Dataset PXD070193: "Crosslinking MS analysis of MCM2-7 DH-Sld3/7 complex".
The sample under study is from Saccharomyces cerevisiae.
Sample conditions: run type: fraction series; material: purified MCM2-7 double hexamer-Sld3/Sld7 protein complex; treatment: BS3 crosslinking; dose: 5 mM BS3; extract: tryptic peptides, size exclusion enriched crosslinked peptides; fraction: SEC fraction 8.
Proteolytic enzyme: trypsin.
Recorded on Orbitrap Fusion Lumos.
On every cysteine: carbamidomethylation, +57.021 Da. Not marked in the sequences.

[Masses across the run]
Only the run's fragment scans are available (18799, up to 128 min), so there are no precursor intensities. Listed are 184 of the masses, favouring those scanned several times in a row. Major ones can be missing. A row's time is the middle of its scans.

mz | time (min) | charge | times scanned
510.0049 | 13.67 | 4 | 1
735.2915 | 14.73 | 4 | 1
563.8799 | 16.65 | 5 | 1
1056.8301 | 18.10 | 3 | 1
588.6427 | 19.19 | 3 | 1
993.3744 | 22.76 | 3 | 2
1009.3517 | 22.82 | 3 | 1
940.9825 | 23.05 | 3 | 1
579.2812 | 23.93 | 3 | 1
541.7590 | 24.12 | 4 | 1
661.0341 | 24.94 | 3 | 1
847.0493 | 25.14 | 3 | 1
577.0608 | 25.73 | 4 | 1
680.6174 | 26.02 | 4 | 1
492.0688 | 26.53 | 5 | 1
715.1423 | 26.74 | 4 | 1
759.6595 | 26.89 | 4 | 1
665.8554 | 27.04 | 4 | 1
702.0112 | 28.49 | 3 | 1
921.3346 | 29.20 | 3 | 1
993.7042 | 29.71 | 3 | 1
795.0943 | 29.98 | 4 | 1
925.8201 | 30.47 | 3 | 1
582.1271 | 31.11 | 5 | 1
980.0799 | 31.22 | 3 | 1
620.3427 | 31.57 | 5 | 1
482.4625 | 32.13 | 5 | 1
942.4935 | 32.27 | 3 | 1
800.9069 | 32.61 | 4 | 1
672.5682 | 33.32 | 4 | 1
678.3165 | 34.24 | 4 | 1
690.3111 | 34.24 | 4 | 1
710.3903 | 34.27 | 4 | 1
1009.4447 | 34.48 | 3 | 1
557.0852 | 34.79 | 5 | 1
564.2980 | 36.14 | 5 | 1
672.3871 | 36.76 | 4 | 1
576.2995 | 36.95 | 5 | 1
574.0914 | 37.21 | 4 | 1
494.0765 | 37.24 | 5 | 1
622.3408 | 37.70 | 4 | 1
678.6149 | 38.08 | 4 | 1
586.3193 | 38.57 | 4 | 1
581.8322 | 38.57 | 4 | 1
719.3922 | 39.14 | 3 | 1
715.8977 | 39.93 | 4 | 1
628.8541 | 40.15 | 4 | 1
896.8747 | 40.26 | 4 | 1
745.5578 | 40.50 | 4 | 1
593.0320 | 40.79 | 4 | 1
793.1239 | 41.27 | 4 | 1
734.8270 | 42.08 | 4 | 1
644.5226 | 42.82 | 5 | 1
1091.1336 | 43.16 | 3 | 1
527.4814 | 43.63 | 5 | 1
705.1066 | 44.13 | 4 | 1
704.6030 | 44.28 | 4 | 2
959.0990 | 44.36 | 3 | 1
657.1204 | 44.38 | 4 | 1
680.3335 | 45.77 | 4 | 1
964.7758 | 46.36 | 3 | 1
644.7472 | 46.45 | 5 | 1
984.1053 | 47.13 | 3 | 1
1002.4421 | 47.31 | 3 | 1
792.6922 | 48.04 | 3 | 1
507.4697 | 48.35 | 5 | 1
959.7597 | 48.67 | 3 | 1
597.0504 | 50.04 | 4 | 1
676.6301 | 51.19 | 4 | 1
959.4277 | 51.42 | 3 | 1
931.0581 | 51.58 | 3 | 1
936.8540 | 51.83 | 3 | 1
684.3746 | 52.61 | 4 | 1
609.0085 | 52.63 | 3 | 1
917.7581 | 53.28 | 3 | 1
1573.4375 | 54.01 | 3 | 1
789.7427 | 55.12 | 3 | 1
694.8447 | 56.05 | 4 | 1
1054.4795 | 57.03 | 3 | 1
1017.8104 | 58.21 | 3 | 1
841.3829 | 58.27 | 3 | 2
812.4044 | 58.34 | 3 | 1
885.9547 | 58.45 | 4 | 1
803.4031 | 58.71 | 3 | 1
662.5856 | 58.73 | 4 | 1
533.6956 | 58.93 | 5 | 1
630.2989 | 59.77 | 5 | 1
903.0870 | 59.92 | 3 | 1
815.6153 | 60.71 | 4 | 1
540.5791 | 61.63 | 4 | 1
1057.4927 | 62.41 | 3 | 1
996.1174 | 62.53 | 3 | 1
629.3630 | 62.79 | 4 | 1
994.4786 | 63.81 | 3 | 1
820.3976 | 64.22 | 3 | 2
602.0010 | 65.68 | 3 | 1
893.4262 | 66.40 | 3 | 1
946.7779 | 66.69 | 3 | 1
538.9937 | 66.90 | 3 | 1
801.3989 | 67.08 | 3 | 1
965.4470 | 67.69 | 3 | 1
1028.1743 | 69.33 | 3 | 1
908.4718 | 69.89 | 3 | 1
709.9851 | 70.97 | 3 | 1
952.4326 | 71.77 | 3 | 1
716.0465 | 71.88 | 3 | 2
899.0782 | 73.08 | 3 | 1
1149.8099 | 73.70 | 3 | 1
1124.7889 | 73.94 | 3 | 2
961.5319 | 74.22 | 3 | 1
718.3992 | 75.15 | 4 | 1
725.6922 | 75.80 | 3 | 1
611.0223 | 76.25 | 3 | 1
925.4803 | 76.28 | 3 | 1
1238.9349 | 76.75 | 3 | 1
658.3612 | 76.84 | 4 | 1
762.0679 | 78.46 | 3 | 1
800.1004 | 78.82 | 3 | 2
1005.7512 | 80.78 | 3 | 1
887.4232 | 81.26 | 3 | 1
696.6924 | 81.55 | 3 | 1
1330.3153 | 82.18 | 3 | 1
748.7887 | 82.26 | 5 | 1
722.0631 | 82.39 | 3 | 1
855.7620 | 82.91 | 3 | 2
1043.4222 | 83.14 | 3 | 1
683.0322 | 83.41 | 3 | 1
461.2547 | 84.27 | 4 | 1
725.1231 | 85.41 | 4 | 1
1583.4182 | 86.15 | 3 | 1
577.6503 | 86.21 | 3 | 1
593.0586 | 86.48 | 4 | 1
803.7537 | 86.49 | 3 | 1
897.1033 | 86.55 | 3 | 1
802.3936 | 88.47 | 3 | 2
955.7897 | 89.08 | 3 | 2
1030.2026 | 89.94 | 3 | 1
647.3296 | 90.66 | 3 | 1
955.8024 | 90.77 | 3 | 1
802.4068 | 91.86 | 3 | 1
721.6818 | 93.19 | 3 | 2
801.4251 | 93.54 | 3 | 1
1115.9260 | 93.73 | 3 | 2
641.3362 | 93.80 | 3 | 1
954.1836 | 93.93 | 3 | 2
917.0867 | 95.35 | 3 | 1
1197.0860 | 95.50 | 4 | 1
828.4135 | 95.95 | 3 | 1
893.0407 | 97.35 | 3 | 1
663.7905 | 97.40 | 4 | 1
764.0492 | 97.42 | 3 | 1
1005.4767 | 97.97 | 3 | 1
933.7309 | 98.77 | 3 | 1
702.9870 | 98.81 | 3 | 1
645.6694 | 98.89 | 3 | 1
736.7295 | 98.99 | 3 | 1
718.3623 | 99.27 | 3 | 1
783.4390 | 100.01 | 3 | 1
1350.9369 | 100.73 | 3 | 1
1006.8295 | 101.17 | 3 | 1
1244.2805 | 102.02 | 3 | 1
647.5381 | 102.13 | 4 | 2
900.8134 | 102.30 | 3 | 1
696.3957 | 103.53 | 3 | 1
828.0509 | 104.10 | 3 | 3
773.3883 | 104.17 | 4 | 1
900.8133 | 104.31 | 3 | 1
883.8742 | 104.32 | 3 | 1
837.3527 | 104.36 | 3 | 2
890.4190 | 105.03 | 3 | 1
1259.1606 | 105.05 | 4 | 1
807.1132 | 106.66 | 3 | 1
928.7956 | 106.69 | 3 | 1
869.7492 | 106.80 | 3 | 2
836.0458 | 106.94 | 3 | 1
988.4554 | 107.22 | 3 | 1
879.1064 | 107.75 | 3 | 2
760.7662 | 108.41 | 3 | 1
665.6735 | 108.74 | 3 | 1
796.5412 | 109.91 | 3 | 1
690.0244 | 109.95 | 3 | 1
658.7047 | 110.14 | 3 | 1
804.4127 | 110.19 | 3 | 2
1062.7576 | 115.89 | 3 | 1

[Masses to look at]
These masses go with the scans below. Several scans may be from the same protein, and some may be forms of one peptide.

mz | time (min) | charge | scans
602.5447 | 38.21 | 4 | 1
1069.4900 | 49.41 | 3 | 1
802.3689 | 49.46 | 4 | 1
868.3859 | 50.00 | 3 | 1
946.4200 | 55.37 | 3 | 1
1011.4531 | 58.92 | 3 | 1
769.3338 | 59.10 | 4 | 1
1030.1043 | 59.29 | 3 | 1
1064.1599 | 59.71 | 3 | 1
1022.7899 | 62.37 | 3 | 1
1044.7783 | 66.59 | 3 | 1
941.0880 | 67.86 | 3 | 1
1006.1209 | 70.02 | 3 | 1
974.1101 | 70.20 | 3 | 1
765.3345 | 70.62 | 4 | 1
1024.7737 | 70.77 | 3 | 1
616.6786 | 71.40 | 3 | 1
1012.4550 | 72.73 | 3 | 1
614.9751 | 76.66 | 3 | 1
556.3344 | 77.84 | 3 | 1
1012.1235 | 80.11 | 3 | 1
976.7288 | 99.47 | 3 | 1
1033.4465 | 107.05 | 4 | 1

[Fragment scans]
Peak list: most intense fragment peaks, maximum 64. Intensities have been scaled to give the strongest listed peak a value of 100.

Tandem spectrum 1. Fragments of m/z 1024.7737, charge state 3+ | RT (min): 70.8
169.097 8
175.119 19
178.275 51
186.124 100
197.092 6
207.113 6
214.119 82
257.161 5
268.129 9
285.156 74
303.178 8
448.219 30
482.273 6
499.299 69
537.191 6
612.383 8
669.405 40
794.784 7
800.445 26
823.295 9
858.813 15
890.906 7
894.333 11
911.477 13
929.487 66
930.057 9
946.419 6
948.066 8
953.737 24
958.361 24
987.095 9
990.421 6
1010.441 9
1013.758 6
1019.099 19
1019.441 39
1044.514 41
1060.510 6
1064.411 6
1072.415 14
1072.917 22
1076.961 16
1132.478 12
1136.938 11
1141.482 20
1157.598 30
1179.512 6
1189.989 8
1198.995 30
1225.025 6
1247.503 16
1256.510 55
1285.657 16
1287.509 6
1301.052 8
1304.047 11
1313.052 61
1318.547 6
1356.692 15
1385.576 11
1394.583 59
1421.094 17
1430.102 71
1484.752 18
Best candidate: no confident match

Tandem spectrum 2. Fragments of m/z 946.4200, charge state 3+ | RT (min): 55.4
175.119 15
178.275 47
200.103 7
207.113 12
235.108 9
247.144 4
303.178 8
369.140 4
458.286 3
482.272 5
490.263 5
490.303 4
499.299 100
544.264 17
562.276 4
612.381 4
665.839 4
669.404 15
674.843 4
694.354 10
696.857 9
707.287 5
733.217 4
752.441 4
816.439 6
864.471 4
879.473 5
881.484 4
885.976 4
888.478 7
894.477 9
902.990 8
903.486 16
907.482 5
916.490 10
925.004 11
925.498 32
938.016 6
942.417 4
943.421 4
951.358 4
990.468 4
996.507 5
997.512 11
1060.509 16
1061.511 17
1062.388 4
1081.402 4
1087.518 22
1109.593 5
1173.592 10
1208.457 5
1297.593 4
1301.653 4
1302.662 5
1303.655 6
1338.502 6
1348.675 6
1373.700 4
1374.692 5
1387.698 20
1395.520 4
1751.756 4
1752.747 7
Best candidate: AYIDDEDEEQEGAAQLDEM[Oxidation]GLPVQR
Conf.: 0.99
Labelled peaks: y1 175.119; y2 303.178; y4 499.299; y5 612.381; y6 669.404; y7 816.439; y9 1060.509; y10 1173.592; y11 1301.653; b2 235.108; b6 707.287; b8 951.358; b10 1208.457; y4-17 482.272; y7-64 752.441; y8-64 881.484; y9-64 996.507; y10-64 1109.593; b9-18 1062.388; a2 207.113; internal-GAA 200.103; y9 13C 1061.511; y11 13C 1302.662; y11 13C2 1303.655

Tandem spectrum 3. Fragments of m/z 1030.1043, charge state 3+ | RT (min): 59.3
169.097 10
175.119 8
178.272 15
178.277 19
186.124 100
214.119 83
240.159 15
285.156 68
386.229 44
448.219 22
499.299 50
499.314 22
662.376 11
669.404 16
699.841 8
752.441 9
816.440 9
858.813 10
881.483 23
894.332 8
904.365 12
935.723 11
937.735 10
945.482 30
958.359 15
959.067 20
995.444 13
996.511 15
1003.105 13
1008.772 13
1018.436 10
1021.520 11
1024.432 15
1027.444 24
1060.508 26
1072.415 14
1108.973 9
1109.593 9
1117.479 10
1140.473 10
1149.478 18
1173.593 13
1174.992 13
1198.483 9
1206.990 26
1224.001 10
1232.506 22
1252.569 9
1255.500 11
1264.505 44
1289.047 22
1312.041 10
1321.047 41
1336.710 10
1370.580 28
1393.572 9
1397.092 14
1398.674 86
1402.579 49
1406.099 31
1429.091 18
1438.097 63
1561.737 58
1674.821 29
Compared with scan 2, the neutral mass is about 251.05 Da heavier. The peaks in common include that scan's y1, y4, y6, y7, y9 and y10.
Best candidate: NVAYIDDEDEEQEGAAQLDEM[Oxidation]GLPVQR, carrying a calcium ion in place of two protons (+37.947 Da) at an undetermined site
Conf.: 0.90
Labelled peaks: y1 175.119; y4 499.299; y6 669.404; y7 816.440; y8 945.482; y9 1060.508; y10 1173.593; y18^2 1027.444; y20^2 1149.478; y21^2 1206.990; y22^2 1264.505; y23^2 1321.047; y24^2 1402.579; y25^2 1438.097; y25^3 959.067; b2 214.119; b3 285.156; b4 448.219; y7-64 752.441; y8-64 881.483; y9-64 996.511; y10-64 1109.593; y18-64^2 995.444; y18-18^2 1018.436; y20-64^2 1117.479; y20-18^2 1140.473; y21-64^2 1174.992; y21-17^2 1198.483; y22-64^2 1232.506; y22-18^2 1255.500; y23-64^2 1289.047; y23-18^2 1312.041; y24-64^2 1370.580; y24-18^2 1393.572; y25-64^2 1406.099; y25-18^2 1429.091; a2 186.124; prec-64^3 1008.772; prec-17^3 1024.432

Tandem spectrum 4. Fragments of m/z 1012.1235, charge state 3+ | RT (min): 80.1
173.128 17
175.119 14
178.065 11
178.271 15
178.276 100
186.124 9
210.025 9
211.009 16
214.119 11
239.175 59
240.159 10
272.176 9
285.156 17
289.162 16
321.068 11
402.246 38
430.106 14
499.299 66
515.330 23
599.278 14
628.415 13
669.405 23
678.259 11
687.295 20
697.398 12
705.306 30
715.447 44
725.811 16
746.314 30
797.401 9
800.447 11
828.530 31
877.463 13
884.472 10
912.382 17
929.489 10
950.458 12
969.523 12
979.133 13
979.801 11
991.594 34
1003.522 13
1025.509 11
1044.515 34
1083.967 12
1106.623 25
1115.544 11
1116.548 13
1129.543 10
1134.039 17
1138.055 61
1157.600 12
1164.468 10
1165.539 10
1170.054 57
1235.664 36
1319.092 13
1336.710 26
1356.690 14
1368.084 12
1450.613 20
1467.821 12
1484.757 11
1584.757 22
Compared with scan 3, the neutral mass is about 53.94 Da lighter. Recurring here: scan 3's b2, b3, y1, y4 and y6.
Best candidate: NVAYIDDEDEEQEGAAQLDEMGLPVQR
Conf.: 0.99
Labelled peaks: y1 175.119; y3 402.246; y4 499.299; y6 669.405; y7 800.447; y8 929.489; y9 1044.515; y10 1157.600; y12 1356.690; y14 1484.757; b2 214.119; b3 285.156; b10 1164.468; a2 186.124

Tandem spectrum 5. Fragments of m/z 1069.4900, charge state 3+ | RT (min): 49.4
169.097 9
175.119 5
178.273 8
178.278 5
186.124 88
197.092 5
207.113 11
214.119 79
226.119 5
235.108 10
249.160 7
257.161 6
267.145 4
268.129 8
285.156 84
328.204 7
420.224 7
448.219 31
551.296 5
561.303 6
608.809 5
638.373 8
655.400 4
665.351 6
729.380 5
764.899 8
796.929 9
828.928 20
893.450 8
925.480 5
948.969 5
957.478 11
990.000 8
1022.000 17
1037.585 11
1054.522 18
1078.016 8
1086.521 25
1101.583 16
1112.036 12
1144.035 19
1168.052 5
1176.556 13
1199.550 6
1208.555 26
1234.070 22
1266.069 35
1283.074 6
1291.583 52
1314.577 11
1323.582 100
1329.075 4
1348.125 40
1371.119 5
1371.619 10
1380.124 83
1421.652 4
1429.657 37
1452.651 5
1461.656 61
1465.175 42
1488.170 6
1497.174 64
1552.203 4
Compared with scan 3, this peptide measures about 118.16 Da heavier. Shared peaks include that scan's b2, b3, b4 and y1. Shifted by that mass, divided by the ion's charge: scan 3's y18^2 to 1086.521 (y19^2 here), y20^2 to 1208.555 (y21^2 here), y21^2 to 1266.069 (y22^2 here), y22^2 to 1323.582 (y23^2 here), y23^2 to 1380.124 (y24^2 here).
Best candidate: NVAYIDDEDEEQEGAAQLDEM[Oxidation]GLPVQRR
Conf.: 0.99
Labelled peaks: y1 175.119; y5 655.400; y5^2 328.204; y9 1101.583; y9^2 551.296; y10^2 608.809; y11^2 665.351; y12^2 729.380; y13^2 764.899; y15^2 828.928; y16^2 893.450; y17^2 957.478; y18^2 1022.000; y19^2 1086.521; y20^2 1144.035; y21^2 1208.555; y22^2 1266.069; y23^2 1323.582; y24^2 1380.124; y25^2 1461.656; y26^2 1497.174; b2 214.119; b3 285.156; b4 448.219; b5 561.303; y5-17 638.373; y9-64 1037.585; y15-64^2 796.929; y17-64^2 925.480; y17-17^2 948.969; y18-64^2 990.000; y19-64^2 1054.522; y19-17^2 1078.016; y20-64^2 1112.036; y21-64^2 1176.556; y21-18^2 1199.550; y22-64^2 1234.070; y23-64^2 1291.583; y23-18^2 1314.577; y24-64^2 1348.125; y24-18^2 1371.119; y24-17^2 1371.619; y25-64^2 1429.657; y25-18^2 1452.651; y26-64^2 1465.175; y26-18^2 1488.170; b2-17 197.092; b3-18 267.145; b3-17 268.129; a2 186.124; a3 257.161; a4 420.224; internal-AY-28 207.113; internal-AY 235.108

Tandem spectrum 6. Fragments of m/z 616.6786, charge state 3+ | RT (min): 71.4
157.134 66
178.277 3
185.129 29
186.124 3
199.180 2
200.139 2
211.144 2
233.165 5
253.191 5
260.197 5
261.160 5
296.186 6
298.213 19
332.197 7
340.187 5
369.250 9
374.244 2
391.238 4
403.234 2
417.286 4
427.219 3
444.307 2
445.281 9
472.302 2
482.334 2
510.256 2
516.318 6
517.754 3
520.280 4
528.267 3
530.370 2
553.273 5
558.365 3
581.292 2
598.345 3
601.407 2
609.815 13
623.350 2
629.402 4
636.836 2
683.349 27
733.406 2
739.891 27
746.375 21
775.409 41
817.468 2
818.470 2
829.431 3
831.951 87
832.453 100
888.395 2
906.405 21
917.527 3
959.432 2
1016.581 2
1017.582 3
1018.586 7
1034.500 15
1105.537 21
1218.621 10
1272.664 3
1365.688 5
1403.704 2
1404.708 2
Best candidate: AILALFLAKCPEEMLK at M+1
Conf.: 0.99
Labelled peaks: y2 260.197; y3 391.238; y4 520.280; y6 746.375; y7 906.405; y8 1034.500; y8^2 517.754; y9 1105.537; y9^2 553.273; y10 1218.621; y10^2 609.815; y11 1365.688; y11^2 683.349; y12^2 739.891; y13^2 775.409; y14^2 831.951; b2 185.129; b3 298.213; b4 369.250; b5 482.334; b6 629.402; y7-18 888.395; a2 157.134; a6 601.407; internal-AK 200.139; internal-LF-28 233.165; internal-LF 261.160; internal-ALF 332.197; internal-LFL 374.244; internal-LALF 445.281; y14^2 13C 832.453

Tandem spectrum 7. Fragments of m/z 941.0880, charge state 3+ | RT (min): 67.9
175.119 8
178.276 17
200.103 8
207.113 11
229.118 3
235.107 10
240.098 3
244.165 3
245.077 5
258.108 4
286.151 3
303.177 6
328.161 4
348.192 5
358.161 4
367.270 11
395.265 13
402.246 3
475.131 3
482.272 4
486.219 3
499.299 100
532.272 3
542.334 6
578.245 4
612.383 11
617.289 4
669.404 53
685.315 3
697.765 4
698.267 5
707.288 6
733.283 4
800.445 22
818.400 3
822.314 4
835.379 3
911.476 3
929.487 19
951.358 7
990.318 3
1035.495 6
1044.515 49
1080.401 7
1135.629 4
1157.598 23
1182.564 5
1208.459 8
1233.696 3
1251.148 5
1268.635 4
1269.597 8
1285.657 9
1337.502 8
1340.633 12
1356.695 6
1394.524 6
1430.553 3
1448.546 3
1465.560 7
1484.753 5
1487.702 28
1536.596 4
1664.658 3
Compared with scan 2, this peptide measures about 16.00 Da lighter. The peaks in common include that scan's b6, b8, b10, y1, y2, y4, y5 and y6. Moved by the same mass: that scan's y7 to 800.445, y9 to 1044.515, y10 to 1157.598, y11 to 1285.657.
Best candidate: AYIDDEDEEQEGAAQLDEMGLPVQR
Conf.: 0.99
Labelled peaks: y1 175.119; y2 303.177; y3 402.246; y4 499.299; y5 612.383; y6 669.404; y7 800.445; y8 929.487; y9 1044.515; y10 1157.598; y11 1285.657; y12 1356.695; y14 1484.753; b2 235.107; b3 348.192; b5 578.245; b6 707.288; b7 822.314; b8 951.358; b9 1080.401; b10 1208.459; b11 1337.502; b12 1394.524; b13 1465.560; b14 1536.596; b15 1664.658; y2-17 286.151; y4-17 482.272; y8-18 911.476; y11-17 1268.635; b13-17 1448.546; a2 207.113; internal-AQ 200.103; internal-ID 229.118; internal-EQ-18 240.098; internal-DE 245.077; internal-EQ 258.108; internal-GAAQ 328.161; internal-LDE 358.161; internal-DDED 475.131; internal-QLDE 486.219

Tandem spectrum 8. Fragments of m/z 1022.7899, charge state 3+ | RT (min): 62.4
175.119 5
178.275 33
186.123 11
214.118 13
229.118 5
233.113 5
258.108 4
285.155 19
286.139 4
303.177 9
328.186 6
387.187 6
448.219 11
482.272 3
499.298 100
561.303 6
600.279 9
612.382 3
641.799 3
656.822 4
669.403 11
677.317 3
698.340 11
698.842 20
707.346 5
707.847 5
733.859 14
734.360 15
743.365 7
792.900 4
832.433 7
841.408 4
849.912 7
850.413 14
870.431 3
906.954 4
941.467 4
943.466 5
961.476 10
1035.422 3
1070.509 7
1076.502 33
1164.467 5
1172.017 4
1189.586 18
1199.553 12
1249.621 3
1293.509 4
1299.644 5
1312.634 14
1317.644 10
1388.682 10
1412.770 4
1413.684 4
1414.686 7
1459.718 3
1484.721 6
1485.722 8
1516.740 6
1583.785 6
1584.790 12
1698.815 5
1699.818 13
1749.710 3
Relative to scan 4, the neutral mass is about 32.00 Da heavier. Recurring here: scan 4's b2, b3, b10, y1, y4 and y6. Shifted by that mass: scan 4's y7 to 832.433, y8 to 961.476, y9 to 1076.502, y10 to 1189.586, y12 to 1388.682.
Best candidate: NVAYIDDEDEEQEGAAQLDEM[Dioxidation]GLPVQR
Conf.: 0.90
Labelled peaks: y1 175.119; y2 303.177; y4 499.298; y5 612.382; y6 669.403; y7 832.433; y8 961.476; y9 1076.502; y10 1189.586; y11 1317.644; y12 1388.682; y13 1459.718; y14 1516.740; b2 214.118; b3 285.155; b4 448.219; b5 561.303; b9 1035.422; b10 1164.467; b11 1293.509; b16 1749.710; y4-17 482.272; y8-18 943.466; y11-18 1299.644; a2 186.123; internal-ID 229.118; internal-EQ 258.108

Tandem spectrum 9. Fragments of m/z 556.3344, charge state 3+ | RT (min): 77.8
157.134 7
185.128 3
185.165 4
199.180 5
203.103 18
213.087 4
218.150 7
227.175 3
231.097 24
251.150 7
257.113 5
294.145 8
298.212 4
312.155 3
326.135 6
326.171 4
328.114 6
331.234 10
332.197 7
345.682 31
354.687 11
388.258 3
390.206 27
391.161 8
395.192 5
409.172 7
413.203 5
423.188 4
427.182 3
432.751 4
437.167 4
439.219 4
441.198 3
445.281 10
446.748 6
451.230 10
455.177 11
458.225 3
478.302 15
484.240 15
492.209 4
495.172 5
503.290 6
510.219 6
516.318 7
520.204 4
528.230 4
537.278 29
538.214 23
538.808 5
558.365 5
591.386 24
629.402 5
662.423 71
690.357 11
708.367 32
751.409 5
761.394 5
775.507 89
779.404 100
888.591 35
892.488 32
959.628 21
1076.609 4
Best candidate: HLAESK[Acetyl]AILALFLAK
Conf.: 0.90
Labelled peaks: y2 218.150; y3 331.234; y4 478.302; y5 591.386; y6 662.423; y7 775.507; y7^2 388.258; y8 888.591; y9 959.628; b2 251.150; b4 451.230; b6 708.367; b6^2 354.687; b7 779.404; b7^2 390.206; b8 892.488; b8^2 446.748; b9^2 503.290; b10 1076.609; b10^2 538.808; b6-18 690.357; b6-18^2 345.682; b7-18 761.394; a7 751.409; internal-LA-28 157.134; internal-LA 185.128; internal-IL-28 199.180; internal-IL 227.175; internal-AIL 298.212; internal-ALF 332.197; internal-LALF 445.281; internal-AESK[Acetyl] 458.225

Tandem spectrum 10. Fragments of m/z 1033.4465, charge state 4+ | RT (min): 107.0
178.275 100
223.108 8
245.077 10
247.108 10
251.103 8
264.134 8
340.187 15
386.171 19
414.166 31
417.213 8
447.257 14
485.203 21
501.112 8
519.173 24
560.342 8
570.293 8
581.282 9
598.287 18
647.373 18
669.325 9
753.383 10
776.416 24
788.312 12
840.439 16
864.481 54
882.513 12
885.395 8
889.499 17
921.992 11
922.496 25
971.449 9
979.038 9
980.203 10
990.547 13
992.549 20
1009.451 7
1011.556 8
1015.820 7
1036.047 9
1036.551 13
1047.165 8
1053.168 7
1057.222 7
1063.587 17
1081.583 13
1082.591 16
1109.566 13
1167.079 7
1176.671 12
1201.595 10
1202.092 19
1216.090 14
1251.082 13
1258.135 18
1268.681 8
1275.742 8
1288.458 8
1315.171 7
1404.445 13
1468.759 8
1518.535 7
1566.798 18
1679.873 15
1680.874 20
Best candidate: QYEDLENS[Phospho]DDDLLS[Phospho]DM[Oxidation]DIDPLREELTLESLSNVK at M+1
Conf.: 0.80
Alternatives: QY[Phospho]EDLENSDDDLLS[Phospho]DM[Oxidation]DIDPLREELTLESLSNVK at M+1 (0.10)
Labelled peaks for the leading candidate: y4 447.257; y5 560.342; y6 647.373; y7 776.416; y8 889.499; y9 990.547; y15^2 864.481; y16^2 921.992; y18^2 1036.047; y19^2 1109.566; y20^2 1167.079; b11 1404.445; y21-98^2 1201.595; y22-98^2 1258.135; b4-17 519.173; a2 264.134; y16^2 13C 922.496; y18^2 13C 1036.551; y21-98^2 13C 1202.092

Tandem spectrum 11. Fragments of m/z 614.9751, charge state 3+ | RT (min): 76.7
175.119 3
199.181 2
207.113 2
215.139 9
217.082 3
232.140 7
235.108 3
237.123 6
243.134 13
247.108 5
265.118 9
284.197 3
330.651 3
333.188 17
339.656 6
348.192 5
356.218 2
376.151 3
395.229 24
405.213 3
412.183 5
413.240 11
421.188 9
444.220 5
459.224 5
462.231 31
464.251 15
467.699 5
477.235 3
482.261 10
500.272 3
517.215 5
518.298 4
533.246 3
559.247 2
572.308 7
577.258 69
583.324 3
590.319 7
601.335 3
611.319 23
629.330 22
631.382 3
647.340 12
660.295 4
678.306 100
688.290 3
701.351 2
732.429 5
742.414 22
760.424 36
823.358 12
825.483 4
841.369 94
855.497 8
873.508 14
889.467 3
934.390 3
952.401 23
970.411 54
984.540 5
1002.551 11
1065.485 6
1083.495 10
Best candidate: ELK[Acetyl]SFLLEYTDETGR
Conf.: 0.85
Labelled peaks: y1 175.119; y2 232.140; y3 333.188; y4 462.231; y5 577.258; y6 678.306; y6^2 339.656; y7 841.369; y7^2 421.188; y8 970.411; y9 1083.495; b2 243.134; b3 413.240; b4 500.272; b5 647.340; b6 760.424; b7 873.508; b8 1002.551; y4-18 444.220; y5-18 559.247; y6-18 660.295; y6-18^2 330.651; y7-18 823.358; y7-18^2 412.183; y8-18 952.401; y9-18 1065.485; y9-18^2 533.246; b3-18 395.229; b4-18 482.261; b5-18 629.330; b6-18 742.414; b7-18 855.497; b8-18 984.540; a2 215.139; a6 732.429; internal-SF-28 207.113; internal-TD 217.082; internal-SF 235.108; internal-YT-28 237.123; internal-YT-18 247.108; internal-YT 265.118; internal-LK[Acetyl] 284.197; internal-SFL 348.192; internal-LLE 356.218; internal-K[Acetyl]SF 405.213; internal-LK[Acetyl]SF 518.298

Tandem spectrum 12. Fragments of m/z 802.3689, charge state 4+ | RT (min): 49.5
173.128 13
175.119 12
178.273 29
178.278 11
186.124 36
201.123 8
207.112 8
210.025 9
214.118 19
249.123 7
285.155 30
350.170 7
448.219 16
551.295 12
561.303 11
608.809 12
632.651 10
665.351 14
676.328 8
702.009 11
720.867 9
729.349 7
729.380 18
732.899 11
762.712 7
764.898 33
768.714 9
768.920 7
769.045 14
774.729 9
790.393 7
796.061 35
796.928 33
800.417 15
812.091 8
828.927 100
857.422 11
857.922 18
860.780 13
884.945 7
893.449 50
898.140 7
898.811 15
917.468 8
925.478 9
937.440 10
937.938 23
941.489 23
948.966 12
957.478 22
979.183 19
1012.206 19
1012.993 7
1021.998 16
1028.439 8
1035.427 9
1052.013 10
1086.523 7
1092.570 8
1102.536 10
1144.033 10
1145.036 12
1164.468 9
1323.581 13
The same neutral mass as scan 5, in a different charge state and at about the same time. Recurring here: that scan's y13^2, y15^2, y16^2, y17^2, y18^2, y19^2, y20^2 and y23^2.
Best candidate: NVAYIDDEDEEQEGAAQLDEM[Oxidation]GLPVQRR
Conf.: 0.99
Labelled peaks: y1 175.119; y9^2 551.295; y10^2 608.809; y11^2 665.351; y12^2 729.380; y13^2 764.898; y14^2 800.417; y15^2 828.927; y16^2 893.449; y17^2 957.478; y18^2 1021.998; y19^2 1086.523; y20^2 1144.033; y23^2 1323.581; b2 214.118; b3 285.155; b4 448.219; b5 561.303; b6 676.328; b9 1035.427; b10 1164.468; y12-17^2 720.867; y13-64^2 732.899; y15-64^2 796.928; y17-64^2 925.478; y17-17^2 948.966; y18-18^2 1012.993; a2 186.124

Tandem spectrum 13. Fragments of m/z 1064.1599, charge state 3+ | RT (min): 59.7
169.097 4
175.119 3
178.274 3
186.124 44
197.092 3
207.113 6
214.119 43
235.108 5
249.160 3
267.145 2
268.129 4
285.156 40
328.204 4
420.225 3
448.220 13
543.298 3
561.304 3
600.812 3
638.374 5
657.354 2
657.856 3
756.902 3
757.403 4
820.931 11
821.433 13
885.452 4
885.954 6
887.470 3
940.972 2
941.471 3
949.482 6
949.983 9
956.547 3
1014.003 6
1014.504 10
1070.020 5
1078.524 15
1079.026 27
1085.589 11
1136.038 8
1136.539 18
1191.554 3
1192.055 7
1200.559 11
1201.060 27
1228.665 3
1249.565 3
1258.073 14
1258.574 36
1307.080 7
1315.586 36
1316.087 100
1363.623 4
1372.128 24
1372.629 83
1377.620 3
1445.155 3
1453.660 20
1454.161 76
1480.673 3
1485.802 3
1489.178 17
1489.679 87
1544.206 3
Against scan 12, this peptide measures about 15.99 Da lighter. The peaks in common include scan 12's b2, b3, b4, b5 and y1. Shifted by that mass, divided by the ion's charge: that scan's y9^2 to 543.298, y10^2 to 600.812, y11^2 to 657.354, y13^2 to 756.902, y15^2 to 820.931.
Best candidate: NVAYIDDEDEEQEGAAQLDEMGLPVQRR
Conf.: 0.99
Labelled peaks: y1 175.119; y5^2 328.204; y8 956.547; y9 1085.589; y9^2 543.298; y10^2 600.812; y11^2 657.354; y13^2 756.902; y15^2 820.931; y16^2 885.452; y17^2 949.482; y18^2 1014.003; y19^2 1078.524; y20^2 1136.038; y21^2 1200.559; y22^2 1258.073; y23^2 1315.586; y24^2 1372.128; y25^2 1453.660; y26^2 1489.178; b2 214.119; b3 285.156; b4 448.220; b5 561.304; y5-17 638.374; y17-17^2 940.972; y19-17^2 1070.020; y21-18^2 1191.554; y21-17^2 1192.055; y22-17^2 1249.565; y23-17^2 1307.080; y24-17^2 1363.623; y25-17^2 1445.155; y26-17^2 1480.673; b2-17 197.092; b3-18 267.145; b3-17 268.129; a2 186.124; a4 420.225; internal-AY-28 207.113; internal-AY 235.108; y11^2 13C 657.856; y13^2 13C 757.403; y15^2 13C 821.433; y16^2 13C 885.954; y17-17^2 13C 941.471; y17^2 13C 949.983; y18^2 13C 1014.504; y19^2 13C 1079.026; y20^2 13C 1136.539; y21^2 13C 1201.060; y22^2 13C 1258.574; y23^2 13C 1316.087

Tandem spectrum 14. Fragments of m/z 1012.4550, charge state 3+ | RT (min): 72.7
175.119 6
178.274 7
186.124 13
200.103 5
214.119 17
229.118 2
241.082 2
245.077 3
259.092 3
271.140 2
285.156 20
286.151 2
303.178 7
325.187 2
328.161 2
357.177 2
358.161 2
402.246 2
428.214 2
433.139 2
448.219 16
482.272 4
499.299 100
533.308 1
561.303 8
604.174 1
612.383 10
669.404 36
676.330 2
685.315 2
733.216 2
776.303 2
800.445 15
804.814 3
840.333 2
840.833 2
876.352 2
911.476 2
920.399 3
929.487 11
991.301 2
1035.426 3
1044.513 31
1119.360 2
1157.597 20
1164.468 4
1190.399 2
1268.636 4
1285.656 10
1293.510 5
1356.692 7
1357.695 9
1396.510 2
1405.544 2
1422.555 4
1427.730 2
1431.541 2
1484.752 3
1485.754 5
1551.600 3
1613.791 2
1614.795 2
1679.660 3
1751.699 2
Relative to scan 4, this peptide measures about 0.99 Da heavier. Recurring here: scan 4's y4, y6, y7, y8, y9, y10, y12 and y14.
Best candidate: NVAYIDDEDEEQ[Deamidated]EGAAQLDEMGLPVQR
Conf.: 0.99
Labelled peaks: y1 175.119; y2 303.178; y3 402.246; y4 499.299; y5 612.383; y6 669.404; y7 800.445; y8 929.487; y9 1044.513; y10 1157.597; y11 1285.656; y12 1356.692; y13 1427.730; y14 1484.752; y15 1613.791; b2 214.119; b3 285.156; b4 448.219; b5 561.303; b6 676.330; b8 920.399; b9 1035.426; b10 1164.468; b11 1293.510; b12 1422.555; b13 1551.600; b15 1679.660; y2-17 286.151; y4-17 482.272; y8-18 911.476; y11-17 1268.636; a2 186.124; a5 533.308; internal-AQ 200.103; internal-ID 229.118; internal-EE-18 241.082; internal-DE 245.077; internal-EE 259.092; internal-AAQ 271.140; internal-PVQ 325.187; internal-GAAQ 328.161; internal-QLD 357.177; internal-LDE 358.161; internal-AQLD 428.214; internal-DEMG 433.139; y12 13C 1357.695; y14 13C 1485.754; y15 13C 1614.795

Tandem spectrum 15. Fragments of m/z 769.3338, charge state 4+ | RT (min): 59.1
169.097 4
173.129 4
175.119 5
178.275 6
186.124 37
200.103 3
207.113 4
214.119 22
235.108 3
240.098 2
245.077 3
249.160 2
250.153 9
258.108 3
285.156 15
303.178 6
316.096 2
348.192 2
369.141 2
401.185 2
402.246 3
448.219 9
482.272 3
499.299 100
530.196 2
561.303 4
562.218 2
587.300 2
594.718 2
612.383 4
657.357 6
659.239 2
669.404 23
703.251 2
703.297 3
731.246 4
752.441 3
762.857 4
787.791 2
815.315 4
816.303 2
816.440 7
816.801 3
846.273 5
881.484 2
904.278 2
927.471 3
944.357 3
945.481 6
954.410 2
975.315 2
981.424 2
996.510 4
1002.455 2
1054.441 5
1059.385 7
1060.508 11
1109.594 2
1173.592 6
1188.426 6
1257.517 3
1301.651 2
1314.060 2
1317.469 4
Against scan 3, the neutral mass is about 13.98 Da lighter. The peaks in common include that scan's b4, y1, y4, y6, y7, y8, y9 and y10. Moved by the same mass, divided by the ion's charge: scan 3's y22^2 to 1257.517, y23^2 to 1314.060.
Best candidate: NVAYIDDEDEEQEGAAQLDEM[Oxidation]GLPVQR with an aluminium ion in place of three protons (+23.958 Da); the site is not settled
Conf.: 0.90
Labelled peaks: y1 175.119; y2 303.178; y3 402.246; y4 499.299; y4^2 250.153; y5 612.383; y6 669.404; y7 816.440; y8 945.481; y9 1060.508; y10 1173.592; y10^2 587.300; y11 1301.651; y22^2 1257.517; y23^2 1314.060; b2 214.119; b3 285.156; b4 448.219; b5 561.303; b7 815.315; b8 944.357; b9 1059.385; b10 1188.426; b11 1317.469; y4-17 482.272; y7-64 752.441; y8-64 881.484; y8-18 927.471; y9-64 996.510; y10-64 1109.594; a2 186.124; internal-AQ 200.103; internal-AY-28 207.113; internal-AY 235.108; internal-EQ-18 240.098; internal-ED 245.077; internal-EQ 258.108; internal-AYI 348.192

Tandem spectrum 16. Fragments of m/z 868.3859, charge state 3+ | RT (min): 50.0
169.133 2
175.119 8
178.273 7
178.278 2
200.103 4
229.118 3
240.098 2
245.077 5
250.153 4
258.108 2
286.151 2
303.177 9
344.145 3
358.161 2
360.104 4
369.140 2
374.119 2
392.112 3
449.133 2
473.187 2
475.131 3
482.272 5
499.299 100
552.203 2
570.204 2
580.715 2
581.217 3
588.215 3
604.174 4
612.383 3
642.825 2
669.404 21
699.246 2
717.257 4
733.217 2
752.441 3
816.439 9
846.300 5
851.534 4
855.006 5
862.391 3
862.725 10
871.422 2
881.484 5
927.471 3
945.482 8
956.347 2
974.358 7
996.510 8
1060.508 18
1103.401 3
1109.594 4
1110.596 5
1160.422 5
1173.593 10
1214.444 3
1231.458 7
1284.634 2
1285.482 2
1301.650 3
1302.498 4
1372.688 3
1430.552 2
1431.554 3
Compared with scan 2, the neutral mass is about 234.10 Da lighter. The peaks in common include scan 2's y2, y4, y5, y6, y7, y9, y10 and y11. Moved by the same mass: that scan's b6 to 473.187 (b4 here), b8 to 717.257 (b6 here), b10 to 974.358 (b8 here).
Best candidate: IDDEDEEQEGAAQLDEM[Oxidation]GLPVQR
Conf.: 0.99
Labelled peaks: y1 175.119; y2 303.177; y4 499.299; y4^2 250.153; y5 612.383; y6 669.404; y7 816.439; y8 945.482; y9 1060.508; y10 1173.593; y11 1301.650; y12 1372.688; b2 229.118; b3 344.145; b4 473.187; b5 588.215; b6 717.257; b7 846.300; b8 974.358; b9 1103.401; b10 1160.422; b11 1231.458; b12 1302.498; b13 1430.552; y2-17 286.151; y4-17 482.272; y7-64 752.441; y8-64 881.484; y8-18 927.471; y9-64 996.510; y10-64 1109.594; y11-17 1284.634; b5-18 570.204; b6-18 699.246; b8-18 956.347; internal-AQ 200.103; internal-EQ-18 240.098; internal-DE 245.077; internal-EQ 258.108; internal-LDE 358.161; internal-DDE 360.104; internal-EDE 374.119; internal-DEM[Oxidation] 392.112; internal-DEM[Oxidation]G 449.133; internal-DDED 475.131; y10-64 13C 1110.596; b13 13C 1431.554

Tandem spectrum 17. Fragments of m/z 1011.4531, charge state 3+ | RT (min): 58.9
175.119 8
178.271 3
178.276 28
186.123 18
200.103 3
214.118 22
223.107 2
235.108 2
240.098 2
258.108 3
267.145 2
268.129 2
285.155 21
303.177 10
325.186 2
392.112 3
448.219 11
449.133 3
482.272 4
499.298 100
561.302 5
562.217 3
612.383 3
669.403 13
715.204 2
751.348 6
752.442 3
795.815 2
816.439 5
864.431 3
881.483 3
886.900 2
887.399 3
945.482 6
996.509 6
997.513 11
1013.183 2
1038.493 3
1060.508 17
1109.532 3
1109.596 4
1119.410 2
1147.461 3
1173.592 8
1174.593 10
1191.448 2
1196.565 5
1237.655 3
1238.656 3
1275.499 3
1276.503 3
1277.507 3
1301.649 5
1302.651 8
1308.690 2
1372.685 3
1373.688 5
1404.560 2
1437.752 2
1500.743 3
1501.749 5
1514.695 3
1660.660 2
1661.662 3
Best candidate: NVAYIDDED[Dehydrated]EEQEGAAQLDEM[Oxidation]GLPVQR
Conf.: 0.15
Alternatives: NVAYID[Dehydrated]DEDEEQEGAAQLDEM[Oxidation]GLPVQR (0.15); NVAYIDD[Dehydrated]EDEEQEGAAQLDEM[Oxidation]GLPVQR (0.15); NVAYIDDEDEE[Dehydrated]QEGAAQLDEM[Oxidation]GLPVQR (0.15)
Labelled peaks for the leading candidate: y1 175.119; y2 303.177; y4 499.298; y5 612.383; y6 669.403; y7 816.439; y8 945.482; y9 1060.508; y10 1173.592; y11 1301.649; y12 1372.685; y14 1500.743; b2 214.118; b3 285.155; b4 448.219; b5 561.302; b11 1275.499; b15 1660.660; y4-17 482.272; y7-64 752.442; y8-64 881.483; y9-64 996.509; y10-64 1109.596; y11-64 1237.655; y12-64 1308.690; b3-18 267.145; b3-17 268.129; a2 186.123; internal-AQ 200.103; internal-AY 235.108; internal-EQ-18 240.098; internal-EQ 258.108; internal-PVQ 325.186; internal-DEM[Oxidation] 392.112; internal-DEM[Oxidation]G 449.133; y10 13C 1174.593; y11-64 13C 1238.656; b11 13C 1276.503; b11 13C2 1277.507; y11 13C 1302.651; y12 13C 1373.688; b15 13C 1661.662

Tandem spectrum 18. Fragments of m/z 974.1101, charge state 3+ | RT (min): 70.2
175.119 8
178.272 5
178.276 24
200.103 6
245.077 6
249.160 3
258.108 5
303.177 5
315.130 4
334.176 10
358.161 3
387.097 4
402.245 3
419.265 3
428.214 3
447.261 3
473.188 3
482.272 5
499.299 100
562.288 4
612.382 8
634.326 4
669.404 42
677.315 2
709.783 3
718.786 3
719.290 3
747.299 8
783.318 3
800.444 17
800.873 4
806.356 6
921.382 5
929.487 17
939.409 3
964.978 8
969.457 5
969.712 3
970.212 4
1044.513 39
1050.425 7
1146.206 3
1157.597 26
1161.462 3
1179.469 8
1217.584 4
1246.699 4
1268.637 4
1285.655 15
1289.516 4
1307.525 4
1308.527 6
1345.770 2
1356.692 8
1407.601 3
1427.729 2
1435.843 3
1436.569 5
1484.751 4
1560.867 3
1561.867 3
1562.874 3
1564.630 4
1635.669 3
Relative to scan 7, this peptide measures about 99.07 Da heavier. Shared peaks include that scan's y6, y7, y8, y9, y10, y11, y12 and y14. Moved by the same mass: that scan's b2 to 334.176 (b3 here), b3 to 447.261 (b4 here), b5 to 677.315 (b6 here), b6 to 806.356 (b7 here), b7 to 921.382 (b8 here).
Best candidate: VAYIDDEDEEQEGAAQLDEMGLPVQR
Conf.: 0.99
Labelled peaks: y1 175.119; y2 303.177; y3 402.245; y4 499.299; y5 612.382; y6 669.404; y7 800.444; y8 929.487; y9 1044.513; y10 1157.597; y11 1285.655; y12 1356.692; y13 1427.729; y14 1484.751; b3 334.176; b4 447.261; b5 562.288; b6 677.315; b7 806.356; b8 921.382; b9 1050.425; b10 1179.469; b11 1307.525; b12 1436.569; b14 1564.630; b15 1635.669; y4-17 482.272; y11-17 1268.637; y11-18^2 634.326; b10-18 1161.462; b11-18 1289.516; a4 419.265; internal-AQ 200.103; internal-DE 245.077; internal-EQ 258.108; internal-QEG 315.130; internal-LDE 358.161; internal-AQLD 428.214; internal-IDDE 473.188; b11 13C 1308.527

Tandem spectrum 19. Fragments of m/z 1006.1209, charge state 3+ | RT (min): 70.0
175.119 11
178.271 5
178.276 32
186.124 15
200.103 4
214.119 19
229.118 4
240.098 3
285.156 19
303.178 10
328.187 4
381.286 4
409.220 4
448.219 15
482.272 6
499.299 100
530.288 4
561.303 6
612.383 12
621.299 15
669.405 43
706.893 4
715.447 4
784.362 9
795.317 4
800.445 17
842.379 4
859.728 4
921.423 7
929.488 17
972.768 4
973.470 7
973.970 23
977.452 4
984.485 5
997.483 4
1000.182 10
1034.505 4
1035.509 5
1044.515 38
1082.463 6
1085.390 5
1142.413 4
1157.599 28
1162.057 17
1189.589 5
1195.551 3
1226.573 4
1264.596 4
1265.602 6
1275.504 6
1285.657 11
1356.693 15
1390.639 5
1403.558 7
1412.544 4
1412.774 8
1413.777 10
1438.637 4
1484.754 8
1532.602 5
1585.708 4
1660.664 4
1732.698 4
Best candidate: NVAYID[Dehydrated]DEDEEQEGAAQLDEMGLPVQR
Conf.: 0.20
Alternatives: NVAYIDD[Dehydrated]EDEEQEGAAQLDEMGLPVQR (0.20); NVAYIDDED[Dehydrated]EEQEGAAQLDEMGLPVQR (0.20); NVAYIDDE[Dehydrated]DEEQEGAAQLDEMGLPVQR (0.10)
Labelled peaks for the leading candidate: y1 175.119; y2 303.178; y4 499.299; y5 612.383; y6 669.405; y7 800.445; y8 929.488; y9 1044.515; y10 1157.599; y11 1285.657; y12 1356.693; y14 1484.754; b2 214.119; b3 285.156; b4 448.219; b5 561.303; b11 1275.504; b12 1403.558; b13 1532.602; b15 1660.664; y4-17 482.272; a2 186.124; internal-AQ 200.103; internal-LD 229.118

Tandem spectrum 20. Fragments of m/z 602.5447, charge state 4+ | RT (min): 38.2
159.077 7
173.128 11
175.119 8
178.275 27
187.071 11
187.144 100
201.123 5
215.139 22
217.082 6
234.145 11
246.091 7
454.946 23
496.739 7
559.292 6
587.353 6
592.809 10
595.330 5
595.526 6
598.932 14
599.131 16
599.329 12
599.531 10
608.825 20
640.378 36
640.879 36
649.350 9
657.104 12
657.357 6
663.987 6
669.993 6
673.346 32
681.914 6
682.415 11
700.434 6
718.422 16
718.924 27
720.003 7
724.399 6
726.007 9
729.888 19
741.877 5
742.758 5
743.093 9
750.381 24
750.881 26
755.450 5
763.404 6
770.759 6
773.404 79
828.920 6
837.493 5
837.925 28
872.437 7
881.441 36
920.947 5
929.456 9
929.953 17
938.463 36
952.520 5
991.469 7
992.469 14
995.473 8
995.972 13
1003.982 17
Best candidate: TLGEMNSESLEVNYRHLAESK
Conf.: 0.99
Labelled peaks: y2 234.145; y9^2 559.292; y10^2 608.825; y11^2 673.346; y12^2 729.888; y13^2 773.404; y14^2 837.925; y15^2 881.441; y16^2 938.463; y17^2 1003.982; b2 215.139; y14-18^2 828.920; y15-18^2 872.437; y16-18^2 929.456; y16-17^2 929.953; y17-17^2 995.473; a2 187.144; internal-GE-28 159.077; internal-SL-28 173.128; internal-GE 187.071; internal-SL 201.123; internal-SE 217.082; internal-MN 246.091; y17-17^2 13C 995.972

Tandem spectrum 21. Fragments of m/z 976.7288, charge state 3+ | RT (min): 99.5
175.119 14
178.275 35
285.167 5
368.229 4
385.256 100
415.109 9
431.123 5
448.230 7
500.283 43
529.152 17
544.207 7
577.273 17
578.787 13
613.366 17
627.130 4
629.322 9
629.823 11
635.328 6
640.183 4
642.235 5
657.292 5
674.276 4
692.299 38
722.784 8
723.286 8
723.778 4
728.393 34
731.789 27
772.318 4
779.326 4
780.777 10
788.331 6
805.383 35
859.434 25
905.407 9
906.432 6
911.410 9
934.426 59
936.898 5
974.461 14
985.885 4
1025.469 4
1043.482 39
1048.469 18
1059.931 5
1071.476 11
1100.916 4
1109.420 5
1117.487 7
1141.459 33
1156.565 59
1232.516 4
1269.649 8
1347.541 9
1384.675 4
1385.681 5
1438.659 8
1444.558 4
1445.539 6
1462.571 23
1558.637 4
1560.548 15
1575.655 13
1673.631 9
Best candidate: RQYEDLENS[Phospho]DDDLLS[Phospho]DMDIDPLR at M+1
Conf.: 0.99
Labelled peaks: y1 175.119; y3 385.256; y4 500.283; y5 613.366; y6 728.393; y7 859.434; y8 974.461; y9 1141.459; b2 285.167; b3 448.230; b4 577.273; b5 692.299; b6 805.383; b7 934.426; b8 1048.469; b12 1560.548; b12^2 780.777; b13 1673.631; y3-17 368.229; y9-98 1043.482; y10-98 1156.565; y10-98^2 578.787; y11-98 1269.649; y11-98^2 635.328; y12-98 1384.675; b9-98 1117.487; b10-98 1232.516; b11-98 1347.541; b12-98 1462.571; b12-98^2 731.789; b13-98 1575.655; b13-98^2 788.331; b16-98^2 985.885; a7 906.432; y12-98 13C 1385.681

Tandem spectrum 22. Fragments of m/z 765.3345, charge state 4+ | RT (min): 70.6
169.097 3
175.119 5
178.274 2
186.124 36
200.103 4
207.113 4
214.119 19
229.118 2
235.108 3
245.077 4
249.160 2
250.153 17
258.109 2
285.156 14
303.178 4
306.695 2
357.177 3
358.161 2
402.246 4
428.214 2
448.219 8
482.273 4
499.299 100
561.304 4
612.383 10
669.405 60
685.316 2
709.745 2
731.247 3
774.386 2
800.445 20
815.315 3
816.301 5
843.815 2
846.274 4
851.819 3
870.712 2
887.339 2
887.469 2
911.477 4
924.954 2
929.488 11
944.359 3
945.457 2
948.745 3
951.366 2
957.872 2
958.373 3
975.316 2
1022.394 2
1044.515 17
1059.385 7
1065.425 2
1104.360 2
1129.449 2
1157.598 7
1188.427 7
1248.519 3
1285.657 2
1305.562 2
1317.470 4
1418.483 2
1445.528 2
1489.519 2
Against scan 15, the neutral mass is about 16.00 Da lighter. Shared peaks include that scan's b11, y1, y2, y3, y4, y4^2, y5 and y6. Shifted by that mass: scan 15's y7 to 800.445, y8 to 929.488, y9 to 1044.515, y10 to 1157.598, y11 to 1285.657.
Best candidate: NVAYIDDEDEEQEGAAQLDEMGLPVQR with an aluminium ion in place of three protons (+23.958 Da) (unlocalised)
Conf.: 0.90
Labelled peaks: y1 175.119; y2 303.178; y3 402.246; y4 499.299; y4^2 250.153; y5 612.383; y5^2 306.695; y6 669.405; y7 800.445; y8 929.488; y9 1044.515; y10 1157.598; y11 1285.657; b2 214.119; b3 285.156; b4 448.219; b5 561.304; b7 815.315; b8 944.359; b9 1059.385; b10 1188.427; b11 1317.470; b12 1445.528; y4-17 482.273; y8-18 911.477; a2 186.124; internal-AQ 200.103; internal-AY-28 207.113; internal-ID 229.118; internal-AY 235.108; internal-ED 245.077; internal-EQ 258.109; internal-QLD 357.177; internal-LDE 358.161; internal-AQLD 428.214

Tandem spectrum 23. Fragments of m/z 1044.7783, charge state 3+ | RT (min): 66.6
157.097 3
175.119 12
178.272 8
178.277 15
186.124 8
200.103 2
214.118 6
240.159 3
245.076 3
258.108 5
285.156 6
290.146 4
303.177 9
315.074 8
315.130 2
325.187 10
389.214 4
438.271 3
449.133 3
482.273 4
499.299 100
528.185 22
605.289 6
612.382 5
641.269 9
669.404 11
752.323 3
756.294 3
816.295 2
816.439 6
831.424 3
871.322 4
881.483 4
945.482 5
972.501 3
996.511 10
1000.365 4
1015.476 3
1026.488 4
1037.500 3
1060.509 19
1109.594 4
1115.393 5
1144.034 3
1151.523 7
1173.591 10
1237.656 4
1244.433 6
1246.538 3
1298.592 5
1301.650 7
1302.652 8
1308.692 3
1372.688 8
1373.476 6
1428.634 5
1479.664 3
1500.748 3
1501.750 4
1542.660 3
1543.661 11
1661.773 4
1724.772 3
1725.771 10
Best candidate: NVAY[Phospho]IDDEDEEQEGAAQLDEM[Oxidation]GLPVQR at M+2
Conf.: 0.98
Labelled peaks: y1 175.119; y2 303.177; y4 499.299; y5 612.382; y6 669.404; y7 816.439; y8 945.482; y9 1060.509; y10 1173.591; y11 1301.650; y12 1372.688; y14 1500.748; b2 214.118; b3 285.156; b4 528.185; b5 641.269; b6 756.294; b7 871.322; b8 1000.365; b9 1115.393; b10 1244.433; b11 1373.476; y4-17 482.273; y8-64 881.483; y9-64 996.511; y10-64 1109.594; y11-64 1237.656; y12-64 1308.692; a2 186.124; internal-AQ 200.103; internal-DE 245.076; internal-EQ 258.108; internal-AY[Phospho] 315.074; internal-QEG 315.130; internal-PVQ 325.187; internal-LPVQ 438.271; internal-DEM[Oxidation]G 449.133; y11 13C 1302.652; y14 13C 1501.750

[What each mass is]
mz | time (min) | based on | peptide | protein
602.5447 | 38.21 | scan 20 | TLGEMNSESLEVNYRHLAESK | MCM2
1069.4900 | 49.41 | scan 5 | NVAYIDDEDEEQEGAAQLDEM[Oxidation]GLPVQRR | MCM2
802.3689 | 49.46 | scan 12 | NVAYIDDEDEEQEGAAQLDEM[Oxidation]GLPVQRR | MCM2
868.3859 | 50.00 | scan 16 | IDDEDEEQEGAAQLDEM[Oxidation]GLPVQR | MCM2
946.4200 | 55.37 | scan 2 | AYIDDEDEEQEGAAQLDEM[Oxidation]GLPVQR | MCM2
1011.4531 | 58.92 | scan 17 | NVAYIDDED[Dehydrated]EEQEGAAQLDEM[Oxidation]GLPVQR (only a guess) | MCM2, if the peptide is right
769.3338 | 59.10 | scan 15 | NVAYIDDEDEEQEGAAQLDEM[Oxidation]GLPVQR with an aluminium ion in place of three protons (+23.958 Da); the site is not settled | MCM2
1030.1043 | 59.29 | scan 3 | NVAYIDDEDEEQEGAAQLDEM[Oxidation]GLPVQR and a calcium ion in place of two protons (+37.947 Da), position not fixed by the fragments | MCM2
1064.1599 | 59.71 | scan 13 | NVAYIDDEDEEQEGAAQLDEMGLPVQRR | MCM2
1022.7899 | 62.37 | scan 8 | NVAYIDDEDEEQEGAAQLDEM[Dioxidation]GLPVQR | MCM2
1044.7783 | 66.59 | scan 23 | NVAY[Phospho]IDDEDEEQEGAAQLDEM[Oxidation]GLPVQR at M+2 | MCM2
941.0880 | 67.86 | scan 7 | AYIDDEDEEQEGAAQLDEMGLPVQR | MCM2
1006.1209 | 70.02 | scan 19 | NVAYID[Dehydrated]DEDEEQEGAAQLDEMGLPVQR (only a guess) | MCM2, if the peptide is right
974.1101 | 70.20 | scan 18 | VAYIDDEDEEQEGAAQLDEMGLPVQR | MCM2
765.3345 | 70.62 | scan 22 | NVAYIDDEDEEQEGAAQLDEMGLPVQR, carrying an aluminium ion in place of three protons (+23.958 Da) at an undetermined site | MCM2
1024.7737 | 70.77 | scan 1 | unlabelled | -
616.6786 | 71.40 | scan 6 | AILALFLAKCPEEMLK at M+1 | MCM2
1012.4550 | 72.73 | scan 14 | NVAYIDDEDEEQ[Deamidated]EGAAQLDEMGLPVQR | MCM2
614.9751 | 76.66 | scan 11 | ELK[Acetyl]SFLLEYTDETGR | MCM2
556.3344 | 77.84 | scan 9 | HLAESK[Acetyl]AILALFLAK | MCM2
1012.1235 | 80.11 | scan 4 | NVAYIDDEDEEQEGAAQLDEMGLPVQR | MCM2
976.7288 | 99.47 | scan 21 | RQYEDLENS[Phospho]DDDLLS[Phospho]DMDIDPLR at M+1 | MCM2
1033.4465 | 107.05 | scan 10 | QYEDLENS[Phospho]DDDLLS[Phospho]DM[Oxidation]DIDPLREELTLESLSNVK at M+1 (site uncertain) | MCM2

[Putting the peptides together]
- Scans 2, 3, 4, 5, 6, 7, 8, 9, 10, 11, 12, 13, 14, 15, 16, 18, 20, 21, 22 and 23: 11 peptides of DNA replication licensing factor MCM2 (MCM2, P29469). These scans cover residues 125-152, 156-190, 210-224 and 233-269 of its 868 residues. Scans 17 and 19 may belong here too.